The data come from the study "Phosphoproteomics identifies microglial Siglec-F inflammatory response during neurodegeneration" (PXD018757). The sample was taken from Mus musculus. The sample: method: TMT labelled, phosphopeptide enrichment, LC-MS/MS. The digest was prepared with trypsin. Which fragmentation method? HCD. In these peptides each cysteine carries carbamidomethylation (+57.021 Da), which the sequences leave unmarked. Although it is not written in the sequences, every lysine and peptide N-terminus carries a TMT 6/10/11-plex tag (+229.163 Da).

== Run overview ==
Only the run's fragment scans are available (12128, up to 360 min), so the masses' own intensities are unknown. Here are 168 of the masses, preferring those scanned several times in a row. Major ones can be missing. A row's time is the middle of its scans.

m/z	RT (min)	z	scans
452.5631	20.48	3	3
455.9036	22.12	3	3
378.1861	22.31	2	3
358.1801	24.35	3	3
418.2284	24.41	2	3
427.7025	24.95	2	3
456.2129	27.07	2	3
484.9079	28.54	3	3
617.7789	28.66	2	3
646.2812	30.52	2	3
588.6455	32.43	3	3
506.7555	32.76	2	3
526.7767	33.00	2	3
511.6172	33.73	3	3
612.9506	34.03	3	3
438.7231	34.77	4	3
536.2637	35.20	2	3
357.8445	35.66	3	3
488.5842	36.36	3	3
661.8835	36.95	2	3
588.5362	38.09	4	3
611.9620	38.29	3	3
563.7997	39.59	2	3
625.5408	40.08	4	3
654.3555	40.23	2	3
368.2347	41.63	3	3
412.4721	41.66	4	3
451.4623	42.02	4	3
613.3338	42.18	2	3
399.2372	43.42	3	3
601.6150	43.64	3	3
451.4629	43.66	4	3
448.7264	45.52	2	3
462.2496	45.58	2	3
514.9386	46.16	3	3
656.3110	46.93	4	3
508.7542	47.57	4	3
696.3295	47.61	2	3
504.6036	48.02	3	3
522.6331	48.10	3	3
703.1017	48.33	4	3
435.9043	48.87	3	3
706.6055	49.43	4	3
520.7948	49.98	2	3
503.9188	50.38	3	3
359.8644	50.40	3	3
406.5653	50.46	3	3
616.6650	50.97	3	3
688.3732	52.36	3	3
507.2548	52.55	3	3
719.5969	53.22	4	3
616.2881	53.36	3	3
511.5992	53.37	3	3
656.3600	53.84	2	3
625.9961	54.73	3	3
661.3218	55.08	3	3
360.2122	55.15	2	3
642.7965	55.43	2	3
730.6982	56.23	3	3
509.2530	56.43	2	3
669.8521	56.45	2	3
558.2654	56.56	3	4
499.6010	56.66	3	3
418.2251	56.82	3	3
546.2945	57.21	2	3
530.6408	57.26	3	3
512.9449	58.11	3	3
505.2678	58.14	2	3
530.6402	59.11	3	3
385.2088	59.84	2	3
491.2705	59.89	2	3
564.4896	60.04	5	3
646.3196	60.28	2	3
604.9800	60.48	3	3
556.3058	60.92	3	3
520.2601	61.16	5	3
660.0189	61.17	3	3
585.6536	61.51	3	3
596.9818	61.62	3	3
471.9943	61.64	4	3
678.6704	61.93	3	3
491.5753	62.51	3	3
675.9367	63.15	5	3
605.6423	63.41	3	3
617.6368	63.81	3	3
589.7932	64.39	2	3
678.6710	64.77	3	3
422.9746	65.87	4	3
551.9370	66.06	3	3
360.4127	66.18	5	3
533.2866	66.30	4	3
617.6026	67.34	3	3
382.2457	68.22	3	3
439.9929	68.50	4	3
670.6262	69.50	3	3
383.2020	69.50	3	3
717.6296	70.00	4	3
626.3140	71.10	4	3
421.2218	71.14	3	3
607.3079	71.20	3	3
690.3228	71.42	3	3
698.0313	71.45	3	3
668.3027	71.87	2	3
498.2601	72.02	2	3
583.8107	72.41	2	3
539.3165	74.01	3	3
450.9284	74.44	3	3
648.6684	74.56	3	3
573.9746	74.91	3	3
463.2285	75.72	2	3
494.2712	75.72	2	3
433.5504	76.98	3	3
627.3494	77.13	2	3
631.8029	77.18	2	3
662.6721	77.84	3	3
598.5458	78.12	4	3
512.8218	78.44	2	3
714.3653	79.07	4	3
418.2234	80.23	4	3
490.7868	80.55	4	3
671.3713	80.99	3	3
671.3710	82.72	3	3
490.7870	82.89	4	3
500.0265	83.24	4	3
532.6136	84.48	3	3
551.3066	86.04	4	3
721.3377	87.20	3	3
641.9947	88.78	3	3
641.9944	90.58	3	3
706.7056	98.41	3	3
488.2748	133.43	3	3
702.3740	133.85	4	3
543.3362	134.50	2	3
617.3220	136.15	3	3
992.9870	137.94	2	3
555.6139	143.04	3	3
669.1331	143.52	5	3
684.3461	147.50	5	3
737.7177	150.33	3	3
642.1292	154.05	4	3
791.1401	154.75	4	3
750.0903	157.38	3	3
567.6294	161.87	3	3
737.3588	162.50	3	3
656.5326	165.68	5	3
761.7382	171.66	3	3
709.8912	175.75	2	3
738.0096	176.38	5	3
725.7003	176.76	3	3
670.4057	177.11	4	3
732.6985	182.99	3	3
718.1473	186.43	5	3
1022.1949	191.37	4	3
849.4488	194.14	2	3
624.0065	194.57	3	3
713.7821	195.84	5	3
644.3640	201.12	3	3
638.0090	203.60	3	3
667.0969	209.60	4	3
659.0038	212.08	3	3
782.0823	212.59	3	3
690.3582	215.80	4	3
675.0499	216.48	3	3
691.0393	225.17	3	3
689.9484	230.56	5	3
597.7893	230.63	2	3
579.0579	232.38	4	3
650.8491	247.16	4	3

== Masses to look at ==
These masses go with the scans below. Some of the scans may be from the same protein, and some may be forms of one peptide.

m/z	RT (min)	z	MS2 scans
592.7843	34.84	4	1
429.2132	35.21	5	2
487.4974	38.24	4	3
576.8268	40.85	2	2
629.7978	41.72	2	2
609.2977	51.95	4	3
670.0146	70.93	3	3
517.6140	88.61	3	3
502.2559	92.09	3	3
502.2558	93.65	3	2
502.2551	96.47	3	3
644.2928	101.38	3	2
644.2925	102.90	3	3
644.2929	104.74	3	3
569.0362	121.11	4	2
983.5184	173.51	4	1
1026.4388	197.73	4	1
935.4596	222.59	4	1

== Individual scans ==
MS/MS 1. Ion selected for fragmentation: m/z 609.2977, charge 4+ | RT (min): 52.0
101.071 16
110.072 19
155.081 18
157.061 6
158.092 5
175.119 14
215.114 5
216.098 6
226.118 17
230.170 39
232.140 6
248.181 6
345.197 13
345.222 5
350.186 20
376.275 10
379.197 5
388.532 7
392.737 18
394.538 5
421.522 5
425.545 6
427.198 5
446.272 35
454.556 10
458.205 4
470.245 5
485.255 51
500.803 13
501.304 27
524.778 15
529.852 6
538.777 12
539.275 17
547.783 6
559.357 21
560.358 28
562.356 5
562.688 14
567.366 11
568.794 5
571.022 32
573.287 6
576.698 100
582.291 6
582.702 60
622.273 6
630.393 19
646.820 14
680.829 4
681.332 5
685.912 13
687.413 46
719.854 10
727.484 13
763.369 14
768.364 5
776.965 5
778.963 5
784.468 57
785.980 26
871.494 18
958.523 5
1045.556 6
Suggested sequence: DAS[Phospho]PGRGSHSQSSSPGALTLGR
Confidence: very high
Other candidates: none
Protein: Synapsin-1 (Syn1, O88935)
Fragment ions:
y_1: 175.119
y_2: 232.140
y_3: 345.222
y_4: 446.272
y_5: 559.357
y_6: 630.393
y_7: 687.413
y_8: 784.468
y_8 2+: 392.737
y_9: 871.494
y_10: 958.523
y_11: 1045.556
b_1: 345.197
y_1-NH3: 158.092
y_2-NH3: 215.114
b_3-H3PO4: 485.255
b_8-H3PO4 2+: 470.245
b_9-H3PO4 2+: 538.777
b_10-H3PO4 2+: 582.291
b_10-H2O 2+: 622.273
internal PGA: 226.118
imm Q: 101.071
imm H: 110.072
tag ion: 230.170

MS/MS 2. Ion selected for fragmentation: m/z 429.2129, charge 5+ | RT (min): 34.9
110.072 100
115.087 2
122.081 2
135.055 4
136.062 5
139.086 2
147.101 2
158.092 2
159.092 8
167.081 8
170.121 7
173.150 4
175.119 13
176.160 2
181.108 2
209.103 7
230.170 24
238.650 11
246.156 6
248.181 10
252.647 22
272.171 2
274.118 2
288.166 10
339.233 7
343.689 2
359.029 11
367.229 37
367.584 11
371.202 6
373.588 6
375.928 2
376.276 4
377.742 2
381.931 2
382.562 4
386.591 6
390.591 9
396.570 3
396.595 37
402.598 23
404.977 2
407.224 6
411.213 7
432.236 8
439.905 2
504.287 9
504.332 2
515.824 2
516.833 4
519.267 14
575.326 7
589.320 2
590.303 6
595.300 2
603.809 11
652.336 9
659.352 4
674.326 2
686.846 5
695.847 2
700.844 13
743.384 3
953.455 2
Suggested sequence: HHAPS[Phospho]PPRPEHASWAR
Confidence: very high
Other candidates: none
Protein: FHF complex subunit HOOK-interacting protein 1B (Fhip1b, Q3U2I3)
Fragment ions:
y_1: 175.119
y_2: 246.156
y_3: 432.236
y_4: 519.267
y_5: 590.303
y_8: 953.455
y_10 2+: 603.809
y_11 2+: 652.336
b_1: 367.229
b_2: 504.287
b_2 2+: 252.647
b_3: 575.326
b_3 2+: 288.166
b_8 2+: 595.300
y_1-NH3: 158.092
y_12-H3PO4 2+: 686.846
b_5-H3PO4 2+: 371.202
b_10-H3PO4 2+: 659.352
a_1: 339.233
internal HA-CO: 181.108
internal HA: 209.103
internal SW: 274.118
imm H: 110.072
imm W: 159.092
tag ion: 230.170

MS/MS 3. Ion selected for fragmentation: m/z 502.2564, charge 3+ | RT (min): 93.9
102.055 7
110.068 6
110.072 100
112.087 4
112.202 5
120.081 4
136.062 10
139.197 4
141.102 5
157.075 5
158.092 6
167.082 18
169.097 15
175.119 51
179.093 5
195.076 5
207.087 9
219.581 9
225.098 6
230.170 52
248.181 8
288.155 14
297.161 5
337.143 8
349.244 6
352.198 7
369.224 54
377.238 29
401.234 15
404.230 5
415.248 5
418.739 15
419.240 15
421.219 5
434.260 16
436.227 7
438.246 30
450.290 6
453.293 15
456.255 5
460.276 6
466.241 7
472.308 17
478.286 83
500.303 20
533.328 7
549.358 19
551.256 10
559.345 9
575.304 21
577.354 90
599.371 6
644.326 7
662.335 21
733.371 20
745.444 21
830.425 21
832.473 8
Suggested sequence: FTVPASHS[Phospho]PPR
Confidence: very high
Other candidates: none
Protein: Neuronal tyrosine-phosphorylated phosphoinositide-3-kinase adapter 2 (Nyap2, Q8BM65)
Fragment ions:
y_1: 175.119
y_3: 369.224
y_5 2+: 337.143
b_1: 377.238
b_2: 478.286
b_3: 577.354
b_5: 745.444
b_6: 832.473
y_1-NH3: 158.092
y_3-NH3: 352.198
y_4-H3PO4: 438.246
y_5-H3PO4: 575.304
y_5-H3PO4 2+: 288.155
y_6-H3PO4: 662.335
y_7-H3PO4: 733.371
y_8-H3PO4: 830.425
b_2-H2O: 460.276
b_3-H2O: 559.345
a_1: 349.244
a_2: 450.290
a_3: 549.358
internal PA-CO: 141.102
internal PA: 169.097
internal SH-H2O: 207.087
internal SH: 225.098
imm H: 110.072
imm R-NH3: 112.087
imm F: 120.081
tag ion: 230.170

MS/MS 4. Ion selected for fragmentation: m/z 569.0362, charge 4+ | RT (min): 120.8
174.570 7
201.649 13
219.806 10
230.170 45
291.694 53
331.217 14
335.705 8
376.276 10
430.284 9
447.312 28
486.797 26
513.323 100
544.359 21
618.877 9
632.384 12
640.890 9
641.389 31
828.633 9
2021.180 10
Suggested sequence: no reliable match

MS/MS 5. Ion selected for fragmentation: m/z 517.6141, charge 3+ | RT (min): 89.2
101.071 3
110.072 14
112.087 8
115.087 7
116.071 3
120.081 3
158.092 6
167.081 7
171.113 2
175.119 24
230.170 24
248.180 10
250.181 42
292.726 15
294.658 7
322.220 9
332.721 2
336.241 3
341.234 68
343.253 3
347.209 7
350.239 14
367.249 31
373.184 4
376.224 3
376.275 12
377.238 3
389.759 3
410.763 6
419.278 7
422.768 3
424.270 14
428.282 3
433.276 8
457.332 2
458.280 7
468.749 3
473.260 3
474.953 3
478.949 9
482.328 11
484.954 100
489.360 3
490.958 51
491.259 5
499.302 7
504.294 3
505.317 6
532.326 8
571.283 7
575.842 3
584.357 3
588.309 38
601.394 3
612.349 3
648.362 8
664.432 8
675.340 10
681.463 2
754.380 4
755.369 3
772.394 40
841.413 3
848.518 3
Suggested sequence: LRLS[Phospho]PSPTSQR
Confidence: very high
Other candidates: none
Protein: Prelamin-A/C (Lmna, P48678)
Fragment ions:
y_1: 175.119
y_4: 491.259
y_5: 588.309
y_5 2+: 294.658
y_6: 675.340
y_7: 772.394
b_1: 343.253
b_2 2+: 250.181
y_1-NH3: 158.092
y_3-NH3: 373.184
y_5-NH3: 571.283
y_7-H2O: 754.380
y_7-NH3: 755.369
y_8-H3PO4: 841.413
b_2-NH3: 482.328
b_4-H3PO4: 681.463
b_4-H3PO4 2+: 341.234
b_5-H3PO4 2+: 389.759
b_6-H3PO4 2+: 433.276
b_6-H2O 2+: 473.260
b_8-H3PO4 2+: 532.326
b_9-H3PO4 2+: 575.842
prec-H3PO4 3+: 484.954
imm Q: 101.071
imm R-NH3: 112.087
tag ion: 230.170

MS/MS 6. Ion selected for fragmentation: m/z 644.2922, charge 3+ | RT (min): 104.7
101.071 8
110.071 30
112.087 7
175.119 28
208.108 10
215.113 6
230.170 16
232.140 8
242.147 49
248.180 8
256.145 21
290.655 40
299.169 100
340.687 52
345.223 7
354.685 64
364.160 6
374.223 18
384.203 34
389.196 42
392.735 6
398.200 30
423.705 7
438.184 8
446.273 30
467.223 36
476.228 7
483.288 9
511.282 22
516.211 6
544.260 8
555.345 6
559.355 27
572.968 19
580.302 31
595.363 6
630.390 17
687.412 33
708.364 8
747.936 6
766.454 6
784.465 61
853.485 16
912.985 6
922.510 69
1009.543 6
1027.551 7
Against scan 1, the neutral mass is about 503.31 Da lighter. Shared peaks include scan 1's y_2, y_3, y_4, y_5, y_6, y_7, y_8 and y_8 2+.
Suggested sequence: GSHS[Phospho]QSSS[Phospho]PGALTLGR
Confidence: high
Other candidates: none
Protein: Synapsin-1 (Syn1, O88935)
Fragment ions:
y_1: 175.119
y_2: 232.140
y_3: 345.223
y_4: 446.273
y_5: 559.355
y_6: 630.390
y_7: 687.412
y_8: 784.465
y_8 2+: 392.735
b_2: 374.223
b_3: 511.282
b_3 2+: 256.145
y_2-NH3: 215.113
y_8-H2O: 766.454
y_9-H3PO4: 853.485
y_11-H3PO4: 1027.551
b_4-H3PO4: 580.302
b_4-H3PO4 2+: 290.655
b_5-H3PO4: 708.364
b_5-H3PO4 2+: 354.685
b_6-H3PO4 2+: 398.200
b_6-H2O 2+: 438.184
a_3: 483.288
internal GAL: 242.147
imm Q: 101.071
imm H: 110.071
imm R-NH3: 112.087
tag ion: 230.170

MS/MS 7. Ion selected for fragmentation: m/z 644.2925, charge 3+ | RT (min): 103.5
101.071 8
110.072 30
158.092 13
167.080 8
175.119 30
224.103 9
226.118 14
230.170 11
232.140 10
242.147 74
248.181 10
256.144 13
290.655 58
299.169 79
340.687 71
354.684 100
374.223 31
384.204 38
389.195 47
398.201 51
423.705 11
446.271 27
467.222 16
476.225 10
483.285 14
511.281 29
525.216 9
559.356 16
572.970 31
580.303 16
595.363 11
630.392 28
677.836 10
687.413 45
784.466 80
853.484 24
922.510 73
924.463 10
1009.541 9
Same precursor as scan 6. Shared peaks include that scan's b_3 2+, y_1, y_2, y_4, y_5, y_6, y_7 and y_8.
Suggested sequence: GSHS[Phospho]QSSS[Phospho]PGALTLGR
Confidence: high
Other candidates: GSHS[Phospho]QSS[Phospho]SPGALTLGR, very low
The peaks do not settle the modification site.
Protein: Synapsin-1 (Syn1, O88935)
Fragment ions for the first candidate:
y_1: 175.119
y_2: 232.140
y_4: 446.271
y_5: 559.356
y_6: 630.392
y_7: 687.413
y_8: 784.466
b_2: 374.223
b_3: 511.281
b_3 2+: 256.144
y_1-NH3: 158.092
y_9-H3PO4: 853.484
b_4-H3PO4: 580.303
b_4-H3PO4 2+: 290.655
b_5-H3PO4 2+: 354.684
b_6-H3PO4 2+: 398.201
b_8-H3PO4 2+: 525.216
a_3: 483.285
internal PGA: 226.118
internal GAL: 242.147
imm Q: 101.071
imm H: 110.072
tag ion: 230.170

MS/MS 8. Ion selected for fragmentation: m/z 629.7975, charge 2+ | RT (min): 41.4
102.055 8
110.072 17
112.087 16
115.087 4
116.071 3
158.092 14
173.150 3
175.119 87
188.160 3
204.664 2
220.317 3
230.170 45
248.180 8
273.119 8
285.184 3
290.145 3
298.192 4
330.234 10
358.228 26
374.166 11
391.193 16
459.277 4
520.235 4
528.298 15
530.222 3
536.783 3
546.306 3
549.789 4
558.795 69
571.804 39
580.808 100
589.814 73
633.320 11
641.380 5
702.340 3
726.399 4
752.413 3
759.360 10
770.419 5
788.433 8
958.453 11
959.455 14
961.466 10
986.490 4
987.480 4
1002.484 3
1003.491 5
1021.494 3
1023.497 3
Suggested sequence: QTS[Phospho]IETDR
Confidence: very high
Other candidates: none
Protein: Rab5 GDP/GTP exchange factor (Rabgef1, Q9JM13)
Fragment ions:
y_1: 175.119
y_2: 290.145
y_3: 391.193
y_4: 520.235
y_5: 633.320
b_1: 358.228
b_2: 459.277
y_1-NH3: 158.092
y_2-NH3: 273.119
y_3-NH3: 374.166
y_6-H3PO4: 702.340
b_3-H3PO4: 528.298
b_4-H3PO4: 641.380
b_5-H3PO4: 770.419
b_7-H3PO4: 986.490
a_1: 330.234
prec-H3PO4 2+: 580.808
imm E: 102.055
imm R-NH3: 112.087
tag ion: 230.170

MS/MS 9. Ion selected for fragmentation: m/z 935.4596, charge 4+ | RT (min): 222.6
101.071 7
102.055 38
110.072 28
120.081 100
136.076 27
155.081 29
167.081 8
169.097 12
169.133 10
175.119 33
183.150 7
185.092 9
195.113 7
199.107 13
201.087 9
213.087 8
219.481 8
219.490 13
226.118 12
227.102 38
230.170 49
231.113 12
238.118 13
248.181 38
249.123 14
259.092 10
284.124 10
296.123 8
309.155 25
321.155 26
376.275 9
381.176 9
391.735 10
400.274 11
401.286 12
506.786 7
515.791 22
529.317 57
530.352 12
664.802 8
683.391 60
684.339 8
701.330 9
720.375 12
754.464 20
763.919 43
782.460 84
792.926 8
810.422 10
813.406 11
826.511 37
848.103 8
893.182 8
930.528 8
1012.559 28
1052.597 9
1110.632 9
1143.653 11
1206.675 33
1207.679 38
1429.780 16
Suggested sequence: GLEPGVFTLAEEDDEPEGPPGS[Phospho]PGPEPQTVLLR
Confidence: high
Other candidates: none
Protein: Anoctamin-8 (Ano8, Q6PB70)
Fragment ions:
y_1: 175.119
y_3: 401.286
y_7: 826.511
y_9: 1052.597
y_11: 1206.675
b_2: 400.274
b_3: 529.317
b_5: 683.391
b_6: 782.460
b_9: 1143.653
y_14-H3PO4: 1429.780
y_15-H3PO4 2+: 763.919
b_8-H2O: 1012.559
a_6: 754.464
internal PG: 155.081
internal PP: 195.113
internal EP-CO: 199.107
internal AE: 201.087
internal PQ: 226.118
internal EP: 227.102
internal FT-H2O: 231.113
internal FT: 249.123
internal EE: 259.092
internal EPG: 284.124
internal GPPG: 309.155
internal PEGP: 381.176
imm Q: 101.071
imm E: 102.055
imm F: 120.081
tag ion: 230.170
y_11 13C: 1207.679

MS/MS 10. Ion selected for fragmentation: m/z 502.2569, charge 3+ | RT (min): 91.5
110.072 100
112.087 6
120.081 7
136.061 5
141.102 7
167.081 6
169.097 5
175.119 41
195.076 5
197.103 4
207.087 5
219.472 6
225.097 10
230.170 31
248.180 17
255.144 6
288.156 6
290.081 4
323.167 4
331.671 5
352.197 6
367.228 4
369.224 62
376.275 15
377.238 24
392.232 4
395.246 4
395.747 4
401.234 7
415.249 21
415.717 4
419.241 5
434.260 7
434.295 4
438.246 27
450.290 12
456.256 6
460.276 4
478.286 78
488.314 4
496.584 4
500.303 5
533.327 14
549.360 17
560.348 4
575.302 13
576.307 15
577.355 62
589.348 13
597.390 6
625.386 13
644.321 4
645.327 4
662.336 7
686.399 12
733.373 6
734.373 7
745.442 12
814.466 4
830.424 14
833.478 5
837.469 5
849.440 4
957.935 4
The same precursor as scan 3, but 2 min earlier. Recurring here: scan 3's b_1, b_2, b_3, b_5, y_1 and y_3.
Suggested sequence: FTVPASHS[Phospho]PPR
Confidence: very high
Other candidates: none
Protein: Neuronal tyrosine-phosphorylated phosphoinositide-3-kinase adapter 2 (Nyap2, Q8BM65)
Fragment ions:
y_1: 175.119
y_3: 369.224
b_1: 377.238
b_2: 478.286
b_3: 577.355
b_5: 745.442
y_2-NH3: 255.144
y_3-NH3: 352.197
y_4-H3PO4: 438.246
y_5-H3PO4: 575.302
y_5-H3PO4 2+: 288.156
y_6-H3PO4: 662.336
y_6-H3PO4 2+: 331.671
y_7-H3PO4: 733.373
y_8-H3PO4: 830.424
y_8-H3PO4 2+: 415.717
b_2-H2O: 460.276
b_6-H2O: 814.466
a_2: 450.290
a_3: 549.360
prec-NH3 3+: 496.584
internal PA-CO: 141.102
internal PA: 169.097
internal SH-CO: 197.103
internal SH-H2O: 207.087
internal SH: 225.097
imm H: 110.072
imm R-NH3: 112.087
imm F: 120.081
tag ion: 230.170

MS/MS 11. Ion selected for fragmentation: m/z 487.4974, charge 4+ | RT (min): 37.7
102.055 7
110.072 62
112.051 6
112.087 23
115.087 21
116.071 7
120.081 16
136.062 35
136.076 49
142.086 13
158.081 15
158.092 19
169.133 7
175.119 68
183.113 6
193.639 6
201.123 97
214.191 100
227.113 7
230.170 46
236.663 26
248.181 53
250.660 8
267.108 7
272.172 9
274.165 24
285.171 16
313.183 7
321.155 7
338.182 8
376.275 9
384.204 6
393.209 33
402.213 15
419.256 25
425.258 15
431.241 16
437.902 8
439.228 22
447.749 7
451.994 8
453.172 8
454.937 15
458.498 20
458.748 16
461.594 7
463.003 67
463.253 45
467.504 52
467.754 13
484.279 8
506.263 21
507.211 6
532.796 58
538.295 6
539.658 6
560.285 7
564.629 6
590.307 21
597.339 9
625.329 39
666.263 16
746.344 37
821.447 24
Suggested sequence: RNS[Phospho]TDSRPVSVTYR
Confidence: high
Other candidates: RNST[Phospho]DSRPVSVTYR, very low
The peaks do not settle the modification site.
Protein: WD repeat-containing protein 20 (Wdr20, Q3UWE6)
Fragment ions for the first candidate:
y_1: 175.119
y_2: 338.182
y_3: 439.228
y_4: 538.295
y_5: 625.329
y_7: 821.447
y_9 2+: 532.796
y_10 2+: 590.307
b_1 2+: 193.639
b_2 2+: 250.660
y_1-NH3: 158.092
y_2-NH3: 321.155
b_3-H3PO4 2+: 285.171
b_5-H3PO4 2+: 393.209
prec-H3PO4 4+: 463.003
internal PVSVT: 484.279
imm R-NH3: 112.087
imm Y: 136.076
tag ion: 230.170
prec-H3PO4 4+ 13C: 463.253

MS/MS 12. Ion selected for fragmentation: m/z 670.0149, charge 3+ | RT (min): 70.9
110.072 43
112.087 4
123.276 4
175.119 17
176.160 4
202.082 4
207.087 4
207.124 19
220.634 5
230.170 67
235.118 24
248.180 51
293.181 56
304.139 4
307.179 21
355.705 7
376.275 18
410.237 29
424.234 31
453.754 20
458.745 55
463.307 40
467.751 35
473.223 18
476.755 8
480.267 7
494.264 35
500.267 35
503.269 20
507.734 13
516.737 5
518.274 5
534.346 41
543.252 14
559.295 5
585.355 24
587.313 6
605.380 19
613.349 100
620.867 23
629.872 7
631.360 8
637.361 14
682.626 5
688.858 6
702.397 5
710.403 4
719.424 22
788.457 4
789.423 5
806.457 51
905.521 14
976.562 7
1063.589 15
Suggested sequence: S[Phospho]NSLPHSAVSNAASK
Confidence: moderate
Other candidates: SNS[Phospho]LPHSAVSNAASK, very low
The peaks do not settle the modification site.
Protein: WD repeat-containing protein 20 (Wdr20, Q3UWE6)
Fragment ions for the first candidate:
y_1: 376.275
y_2: 463.307
y_3: 534.346
y_4: 605.380
y_5: 719.424
y_6: 806.457
y_7: 905.521
y_8: 976.562
y_9: 1063.589
b_6 2+: 473.223
b_7 2+: 516.737
y_5-NH3: 702.397
y_6-NH3: 789.423
y_8-NH3 2+: 480.267
b_3-H3PO4: 500.267
b_4-H3PO4: 613.349
b_5-H3PO4: 710.403
b_6-H3PO4 2+: 424.234
b_7-H3PO4 2+: 467.751
b_7-H2O 2+: 507.734
b_8-H3PO4 2+: 503.269
b_8-H2O 2+: 543.252
b_12-H3PO4 2+: 688.858
prec-H3PO4 3+: 637.361
internal NS: 202.082
internal PH-CO: 207.124
internal PH: 235.118
imm H: 110.072
tag ion: 230.170

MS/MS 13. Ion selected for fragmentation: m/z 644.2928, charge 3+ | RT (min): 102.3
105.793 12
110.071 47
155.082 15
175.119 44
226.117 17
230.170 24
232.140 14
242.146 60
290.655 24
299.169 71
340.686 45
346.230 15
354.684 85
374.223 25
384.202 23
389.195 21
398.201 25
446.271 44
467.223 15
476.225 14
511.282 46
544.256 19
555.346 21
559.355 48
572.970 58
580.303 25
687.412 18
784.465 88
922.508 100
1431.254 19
The same precursor as scan 7. The peaks in common include scan 7's b_2, b_3, y_1, y_2, y_4, y_5, y_7 and y_8.
Suggested sequence: GSHS[Phospho]QSSS[Phospho]PGALTLGR
Confidence: high
Other candidates: GSHS[Phospho]QSS[Phospho]SPGALTLGR, very low
The peaks do not settle the modification site.
Protein: Synapsin-1 (Syn1, O88935)
Fragment ions for the first candidate:
y_1: 175.119
y_2: 232.140
y_4: 446.271
y_5: 559.355
y_7: 687.412
y_8: 784.465
b_2: 374.223
b_3: 511.282
b_4-H3PO4: 580.303
b_4-H3PO4 2+: 290.655
b_5-H3PO4 2+: 354.684
b_6-H3PO4 2+: 398.201
a_2: 346.230
internal PG: 155.082
internal PGA: 226.117
imm H: 110.071
tag ion: 230.170

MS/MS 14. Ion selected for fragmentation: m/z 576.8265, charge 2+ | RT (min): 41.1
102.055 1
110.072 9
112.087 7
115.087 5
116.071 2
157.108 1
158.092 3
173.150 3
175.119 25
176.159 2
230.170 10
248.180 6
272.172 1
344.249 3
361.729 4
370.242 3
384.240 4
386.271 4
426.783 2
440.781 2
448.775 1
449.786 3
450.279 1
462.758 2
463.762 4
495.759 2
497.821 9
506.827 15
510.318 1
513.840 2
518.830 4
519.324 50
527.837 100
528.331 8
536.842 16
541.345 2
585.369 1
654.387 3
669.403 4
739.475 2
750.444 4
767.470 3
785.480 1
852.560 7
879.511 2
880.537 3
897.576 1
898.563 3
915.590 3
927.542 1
Suggested sequence: RQAS[Phospho]LIR
Confidence: very high
Other candidates: none
Protein: RalBP1-associated Eps domain-containing protein 2 (Reps2, Q80XA6)
Fragment ions:
y_1: 175.119
b_1: 386.271
b_3: 585.369
y_1-H2O: 157.108
y_1-NH3: 158.092
y_5-H3PO4: 541.345
y_6-H3PO4: 669.403
b_4-H3PO4: 654.387
b_5-H3PO4: 767.470
b_5-H3PO4 2+: 384.240
b_6-H3PO4 2+: 440.781
prec-H3PO4 2+: 527.837
imm R-NH3: 112.087
tag ion: 230.170

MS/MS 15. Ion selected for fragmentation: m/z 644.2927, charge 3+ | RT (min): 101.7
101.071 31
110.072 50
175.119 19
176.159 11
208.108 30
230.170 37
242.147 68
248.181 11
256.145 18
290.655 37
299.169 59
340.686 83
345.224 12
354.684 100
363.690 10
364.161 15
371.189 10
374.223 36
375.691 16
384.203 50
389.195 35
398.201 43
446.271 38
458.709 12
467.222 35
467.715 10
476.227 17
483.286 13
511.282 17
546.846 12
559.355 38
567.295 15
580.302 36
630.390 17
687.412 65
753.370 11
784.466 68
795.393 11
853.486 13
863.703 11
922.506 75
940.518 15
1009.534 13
The same precursor as scan 13. The peaks in common include that scan's b_2, b_3, y_1, y_4, y_5, y_7 and y_8.
Suggested sequence: GSHS[Phospho]QSSS[Phospho]PGALTLGR
Confidence: high
Other candidates: none
Protein: Synapsin-1 (Syn1, O88935)
Fragment ions:
y_1: 175.119
y_3: 345.224
y_4: 446.271
y_5: 559.355
y_6: 630.390
y_7: 687.412
y_8: 784.466
b_2: 374.223
b_3: 511.282
b_3 2+: 256.145
y_9-H3PO4: 853.486
y_10-H3PO4: 940.518
b_4-H3PO4: 580.302
b_4-H3PO4 2+: 290.655
b_5-H3PO4 2+: 354.684
b_6-H3PO4: 795.393
b_6-H3PO4 2+: 398.201
a_3: 483.286
internal GAL: 242.147
imm Q: 101.071
imm H: 110.072
tag ion: 230.170

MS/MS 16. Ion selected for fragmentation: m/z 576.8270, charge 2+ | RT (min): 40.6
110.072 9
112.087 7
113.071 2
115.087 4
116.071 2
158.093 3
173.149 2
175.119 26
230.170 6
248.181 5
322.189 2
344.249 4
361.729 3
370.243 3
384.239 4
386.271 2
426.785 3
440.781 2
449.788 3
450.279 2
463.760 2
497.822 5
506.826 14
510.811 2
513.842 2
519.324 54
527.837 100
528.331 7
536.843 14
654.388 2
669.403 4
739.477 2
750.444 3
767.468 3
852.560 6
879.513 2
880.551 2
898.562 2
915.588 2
Suggested sequence: RQAS[Phospho]LIR
Confidence: very high
Other candidates: none
Protein: RalBP1-associated Eps domain-containing protein 2 (Reps2, Q80XA6)
Fragment ions:
y_1: 175.119
b_1: 386.271
y_1-NH3: 158.093
y_6-H3PO4: 669.403
b_4-H3PO4: 654.388
b_5-H3PO4: 767.468
b_5-H3PO4 2+: 384.239
b_6-H3PO4: 880.551
b_6-H3PO4 2+: 440.781
prec-H3PO4 2+: 527.837
imm R-NH3: 112.087
tag ion: 230.170

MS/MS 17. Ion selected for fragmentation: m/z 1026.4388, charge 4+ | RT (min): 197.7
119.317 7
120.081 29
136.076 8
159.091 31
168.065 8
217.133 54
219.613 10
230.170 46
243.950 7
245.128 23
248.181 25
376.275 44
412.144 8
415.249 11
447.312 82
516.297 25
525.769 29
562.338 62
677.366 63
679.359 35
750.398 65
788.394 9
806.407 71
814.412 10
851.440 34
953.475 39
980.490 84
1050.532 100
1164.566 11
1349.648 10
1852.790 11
Suggested sequence: none found

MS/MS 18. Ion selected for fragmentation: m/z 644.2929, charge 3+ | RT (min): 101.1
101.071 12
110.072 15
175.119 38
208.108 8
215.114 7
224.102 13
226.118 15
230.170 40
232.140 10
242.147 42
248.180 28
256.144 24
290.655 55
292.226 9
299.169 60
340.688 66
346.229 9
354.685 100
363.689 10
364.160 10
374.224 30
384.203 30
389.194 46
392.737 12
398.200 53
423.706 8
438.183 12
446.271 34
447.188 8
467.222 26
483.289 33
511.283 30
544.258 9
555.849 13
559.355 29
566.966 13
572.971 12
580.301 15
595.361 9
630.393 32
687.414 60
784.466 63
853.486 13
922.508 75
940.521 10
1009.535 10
The same precursor as scan 13. Shared peaks include that scan's b_2, b_3, y_1, y_2, y_4, y_5, y_7 and y_8.
Suggested sequence: GSHS[Phospho]QSSS[Phospho]PGALTLGR
Confidence: high
Other candidates: none
Protein: Synapsin-1 (Syn1, O88935)
Fragment ions:
y_1: 175.119
y_2: 232.140
y_4: 446.271
y_5: 559.355
y_6: 630.393
y_7: 687.414
y_8: 784.466
y_8 2+: 392.737
b_2: 374.224
b_3: 511.283
b_3 2+: 256.144
b_6 2+: 447.188
y_2-NH3: 215.114
y_9-H3PO4: 853.486
y_10-H3PO4: 940.521
b_4-H3PO4: 580.301
b_4-H3PO4 2+: 290.655
b_5-H3PO4 2+: 354.685
b_6-H3PO4 2+: 398.200
b_6-H2O 2+: 438.183
a_2: 346.229
a_3: 483.289
internal PGA: 226.118
internal GAL: 242.147
imm Q: 101.071
imm H: 110.072
tag ion: 230.170

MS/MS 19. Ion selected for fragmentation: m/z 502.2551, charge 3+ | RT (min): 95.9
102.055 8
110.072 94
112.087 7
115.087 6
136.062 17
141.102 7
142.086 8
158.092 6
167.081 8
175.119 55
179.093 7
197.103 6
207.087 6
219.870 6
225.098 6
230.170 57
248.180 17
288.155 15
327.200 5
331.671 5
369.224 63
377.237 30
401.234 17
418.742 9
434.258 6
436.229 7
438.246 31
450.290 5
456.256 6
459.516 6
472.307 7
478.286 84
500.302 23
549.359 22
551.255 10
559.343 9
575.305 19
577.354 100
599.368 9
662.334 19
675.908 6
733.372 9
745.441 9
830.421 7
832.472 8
Same precursor as scan 3, but 2 min later. Recurring here: scan 3's b_1, b_2, b_3, b_5, b_6, y_1 and y_3.
Suggested sequence: FTVPASHS[Phospho]PPR
Confidence: very high
Other candidates: none
Protein: Neuronal tyrosine-phosphorylated phosphoinositide-3-kinase adapter 2 (Nyap2, Q8BM65)
Fragment ions:
y_1: 175.119
y_3: 369.224
b_1: 377.237
b_2: 478.286
b_3: 577.354
b_5: 745.441
b_6: 832.472
y_1-NH3: 158.092
y_4-H3PO4: 438.246
y_5-H3PO4: 575.305
y_5-H3PO4 2+: 288.155
y_6-H3PO4: 662.334
y_6-H3PO4 2+: 331.671
y_7-H3PO4: 733.372
y_8-H3PO4: 830.421
b_3-H2O: 559.343
a_2: 450.290
a_3: 549.359
internal SH-CO: 197.103
internal SH-H2O: 207.087
internal SH: 225.098
imm H: 110.072
imm R-NH3: 112.087
tag ion: 230.170

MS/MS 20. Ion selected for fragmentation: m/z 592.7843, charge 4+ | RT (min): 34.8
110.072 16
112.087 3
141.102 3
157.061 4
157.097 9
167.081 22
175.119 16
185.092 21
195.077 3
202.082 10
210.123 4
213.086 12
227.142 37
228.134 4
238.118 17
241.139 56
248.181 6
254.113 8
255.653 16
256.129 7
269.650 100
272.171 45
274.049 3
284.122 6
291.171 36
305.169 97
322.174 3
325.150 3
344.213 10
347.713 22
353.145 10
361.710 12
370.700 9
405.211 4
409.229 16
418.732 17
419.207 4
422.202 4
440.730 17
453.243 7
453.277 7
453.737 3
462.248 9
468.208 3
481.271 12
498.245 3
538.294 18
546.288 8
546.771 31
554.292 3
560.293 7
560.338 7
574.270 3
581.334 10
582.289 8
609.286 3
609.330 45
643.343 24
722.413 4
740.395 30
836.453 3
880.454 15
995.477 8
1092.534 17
Suggested sequence: GGHGAINSPSAPDAS[Phospho]PPHHPR
Confidence: very high
Other candidates: none
Protein: non-specific serine/threonine protein kinase (Lmtk3, A0A3B2WCD2)
Fragment ions:
y_1: 175.119
y_2: 272.171
y_3: 409.229
y_4: 546.288
y_5: 643.343
y_5 2+: 322.174
y_6: 740.395
y_6 2+: 370.700
b_2: 344.213
b_3: 481.271
b_3 2+: 241.139
b_4: 538.294
b_4 2+: 269.650
b_5: 609.330
b_5 2+: 305.169
b_6: 722.413
b_6 2+: 361.710
b_7: 836.453
b_7 2+: 418.732
b_8 2+: 462.248
b_10 2+: 554.292
y_7-H3PO4 2+: 405.211
y_8-H3PO4: 880.454
y_8-H3PO4 2+: 440.730
y_9-H3PO4: 995.477
y_9-H3PO4 2+: 498.245
y_10-H3PO4: 1092.534
y_10-H3PO4 2+: 546.771
y_11-H3PO4 2+: 582.289
b_8-H2O 2+: 453.243
b_8-NH3 2+: 453.737
a_3: 453.277
a_5: 581.334
internal SP-CO: 157.097
internal SP-H2O: 167.081
internal SP: 185.092
internal NS: 202.082
internal PD: 213.086
internal IN: 228.134
internal PSA-H2O: 238.118
internal PSA: 256.129
internal APD: 284.122
internal PSAPD: 468.208
imm H: 110.072
imm R-NH3: 112.087

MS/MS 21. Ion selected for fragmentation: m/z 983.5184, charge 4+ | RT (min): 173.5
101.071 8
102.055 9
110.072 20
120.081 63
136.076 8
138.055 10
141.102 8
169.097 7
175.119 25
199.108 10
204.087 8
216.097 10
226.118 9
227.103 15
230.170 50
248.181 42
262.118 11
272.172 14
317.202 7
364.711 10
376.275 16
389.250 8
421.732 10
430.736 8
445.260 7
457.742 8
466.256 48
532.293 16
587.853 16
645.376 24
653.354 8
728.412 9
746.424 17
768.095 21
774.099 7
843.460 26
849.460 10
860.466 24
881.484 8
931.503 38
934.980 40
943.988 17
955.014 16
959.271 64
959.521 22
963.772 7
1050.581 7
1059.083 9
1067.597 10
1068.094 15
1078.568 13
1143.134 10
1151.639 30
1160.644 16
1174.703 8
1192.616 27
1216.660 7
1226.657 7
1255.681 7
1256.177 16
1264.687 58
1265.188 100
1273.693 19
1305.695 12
Suggested sequence: SQSLTNAFNLPEPAPPRPSLS[Phospho]QDEVKAETIR
Confidence: low
Other candidates: SQSLTNAFNLPEPAPPRPS[Phospho]LSQDEVKAETIR, low
The peaks do not settle the modification site.
Protein: Synapsin-1 (Syn1, O88935)
Fragment ions for the first candidate:
y_1: 175.119
y_3: 389.250
y_8: 1174.703
y_8 2+: 587.853
b_1: 317.202
b_2: 445.260
b_3: 532.293
b_4: 645.376
b_5: 746.424
b_6: 860.466
b_7: 931.503
b_8: 1078.568
b_9: 1192.616
b_10: 1305.695
y_17-H3PO4 2+: 1067.597
y_19-H3PO4 2+: 1151.639
y_21-H3PO4 2+: 1264.687
b_5-H2O: 728.412
a_8: 1050.581
imm Q: 101.071
imm E: 102.055
imm F: 120.081
tag ion: 230.170
y_17-H3PO4 2+ 13C: 1068.094
y_21-H3PO4 2+ 13C: 1265.188

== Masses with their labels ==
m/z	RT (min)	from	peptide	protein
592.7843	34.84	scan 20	GGHGAINSPSAPDAS[Phospho]PPHHPR	Lmtk3
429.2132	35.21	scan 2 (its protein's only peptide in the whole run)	HHAPS[Phospho]PPRPEHASWAR	Fhip1b (rests on one peptide)
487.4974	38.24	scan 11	RNS[Phospho]TDSRPVSVTYR (site uncertain)	Wdr20
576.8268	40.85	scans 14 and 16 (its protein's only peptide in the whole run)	RQAS[Phospho]LIR	Reps2 (rests on one peptide)
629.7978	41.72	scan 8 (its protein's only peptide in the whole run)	QTS[Phospho]IETDR	Rabgef1 (rests on one peptide)
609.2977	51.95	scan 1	DAS[Phospho]PGRGSHSQSSSPGALTLGR	Syn1
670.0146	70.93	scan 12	S[Phospho]NSLPHSAVSNAASK (site uncertain)	Wdr20
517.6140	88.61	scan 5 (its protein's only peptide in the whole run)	LRLS[Phospho]PSPTSQR	Lmna (rests on one peptide)
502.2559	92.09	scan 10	FTVPASHS[Phospho]PPR	Nyap2
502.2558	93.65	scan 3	FTVPASHS[Phospho]PPR	Nyap2
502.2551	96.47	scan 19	FTVPASHS[Phospho]PPR	Nyap2
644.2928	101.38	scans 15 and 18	GSHS[Phospho]QSSS[Phospho]PGALTLGR	Syn1
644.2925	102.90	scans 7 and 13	GSHS[Phospho]QSSS[Phospho]PGALTLGR (site uncertain)	Syn1
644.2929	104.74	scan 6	GSHS[Phospho]QSSS[Phospho]PGALTLGR	Syn1
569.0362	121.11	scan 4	unknown	-
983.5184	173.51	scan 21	SQSLTNAFNLPEPAPPRPSLS[Phospho]QDEVKAETIR (site uncertain)	Syn1
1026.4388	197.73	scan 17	unknown	-
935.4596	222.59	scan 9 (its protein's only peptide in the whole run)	GLEPGVFTLAEEDDEPEGPPGS[Phospho]PGPEPQTVLLR	Ano8 (rests on one peptide)

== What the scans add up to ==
- Scans 1, 6, 7, 13, 15, 18 and 21: 3 peptides of Synapsin-1 (Syn1, O88935). These scans cover residues 425-446 and 664-694 of its 706 residues.
- Scans 11 and 12: 2 peptides of WD repeat-containing protein 20 (Wdr20, Q3UWE6). These scans cover residues 355-368 and 432-446 of its 569 residues.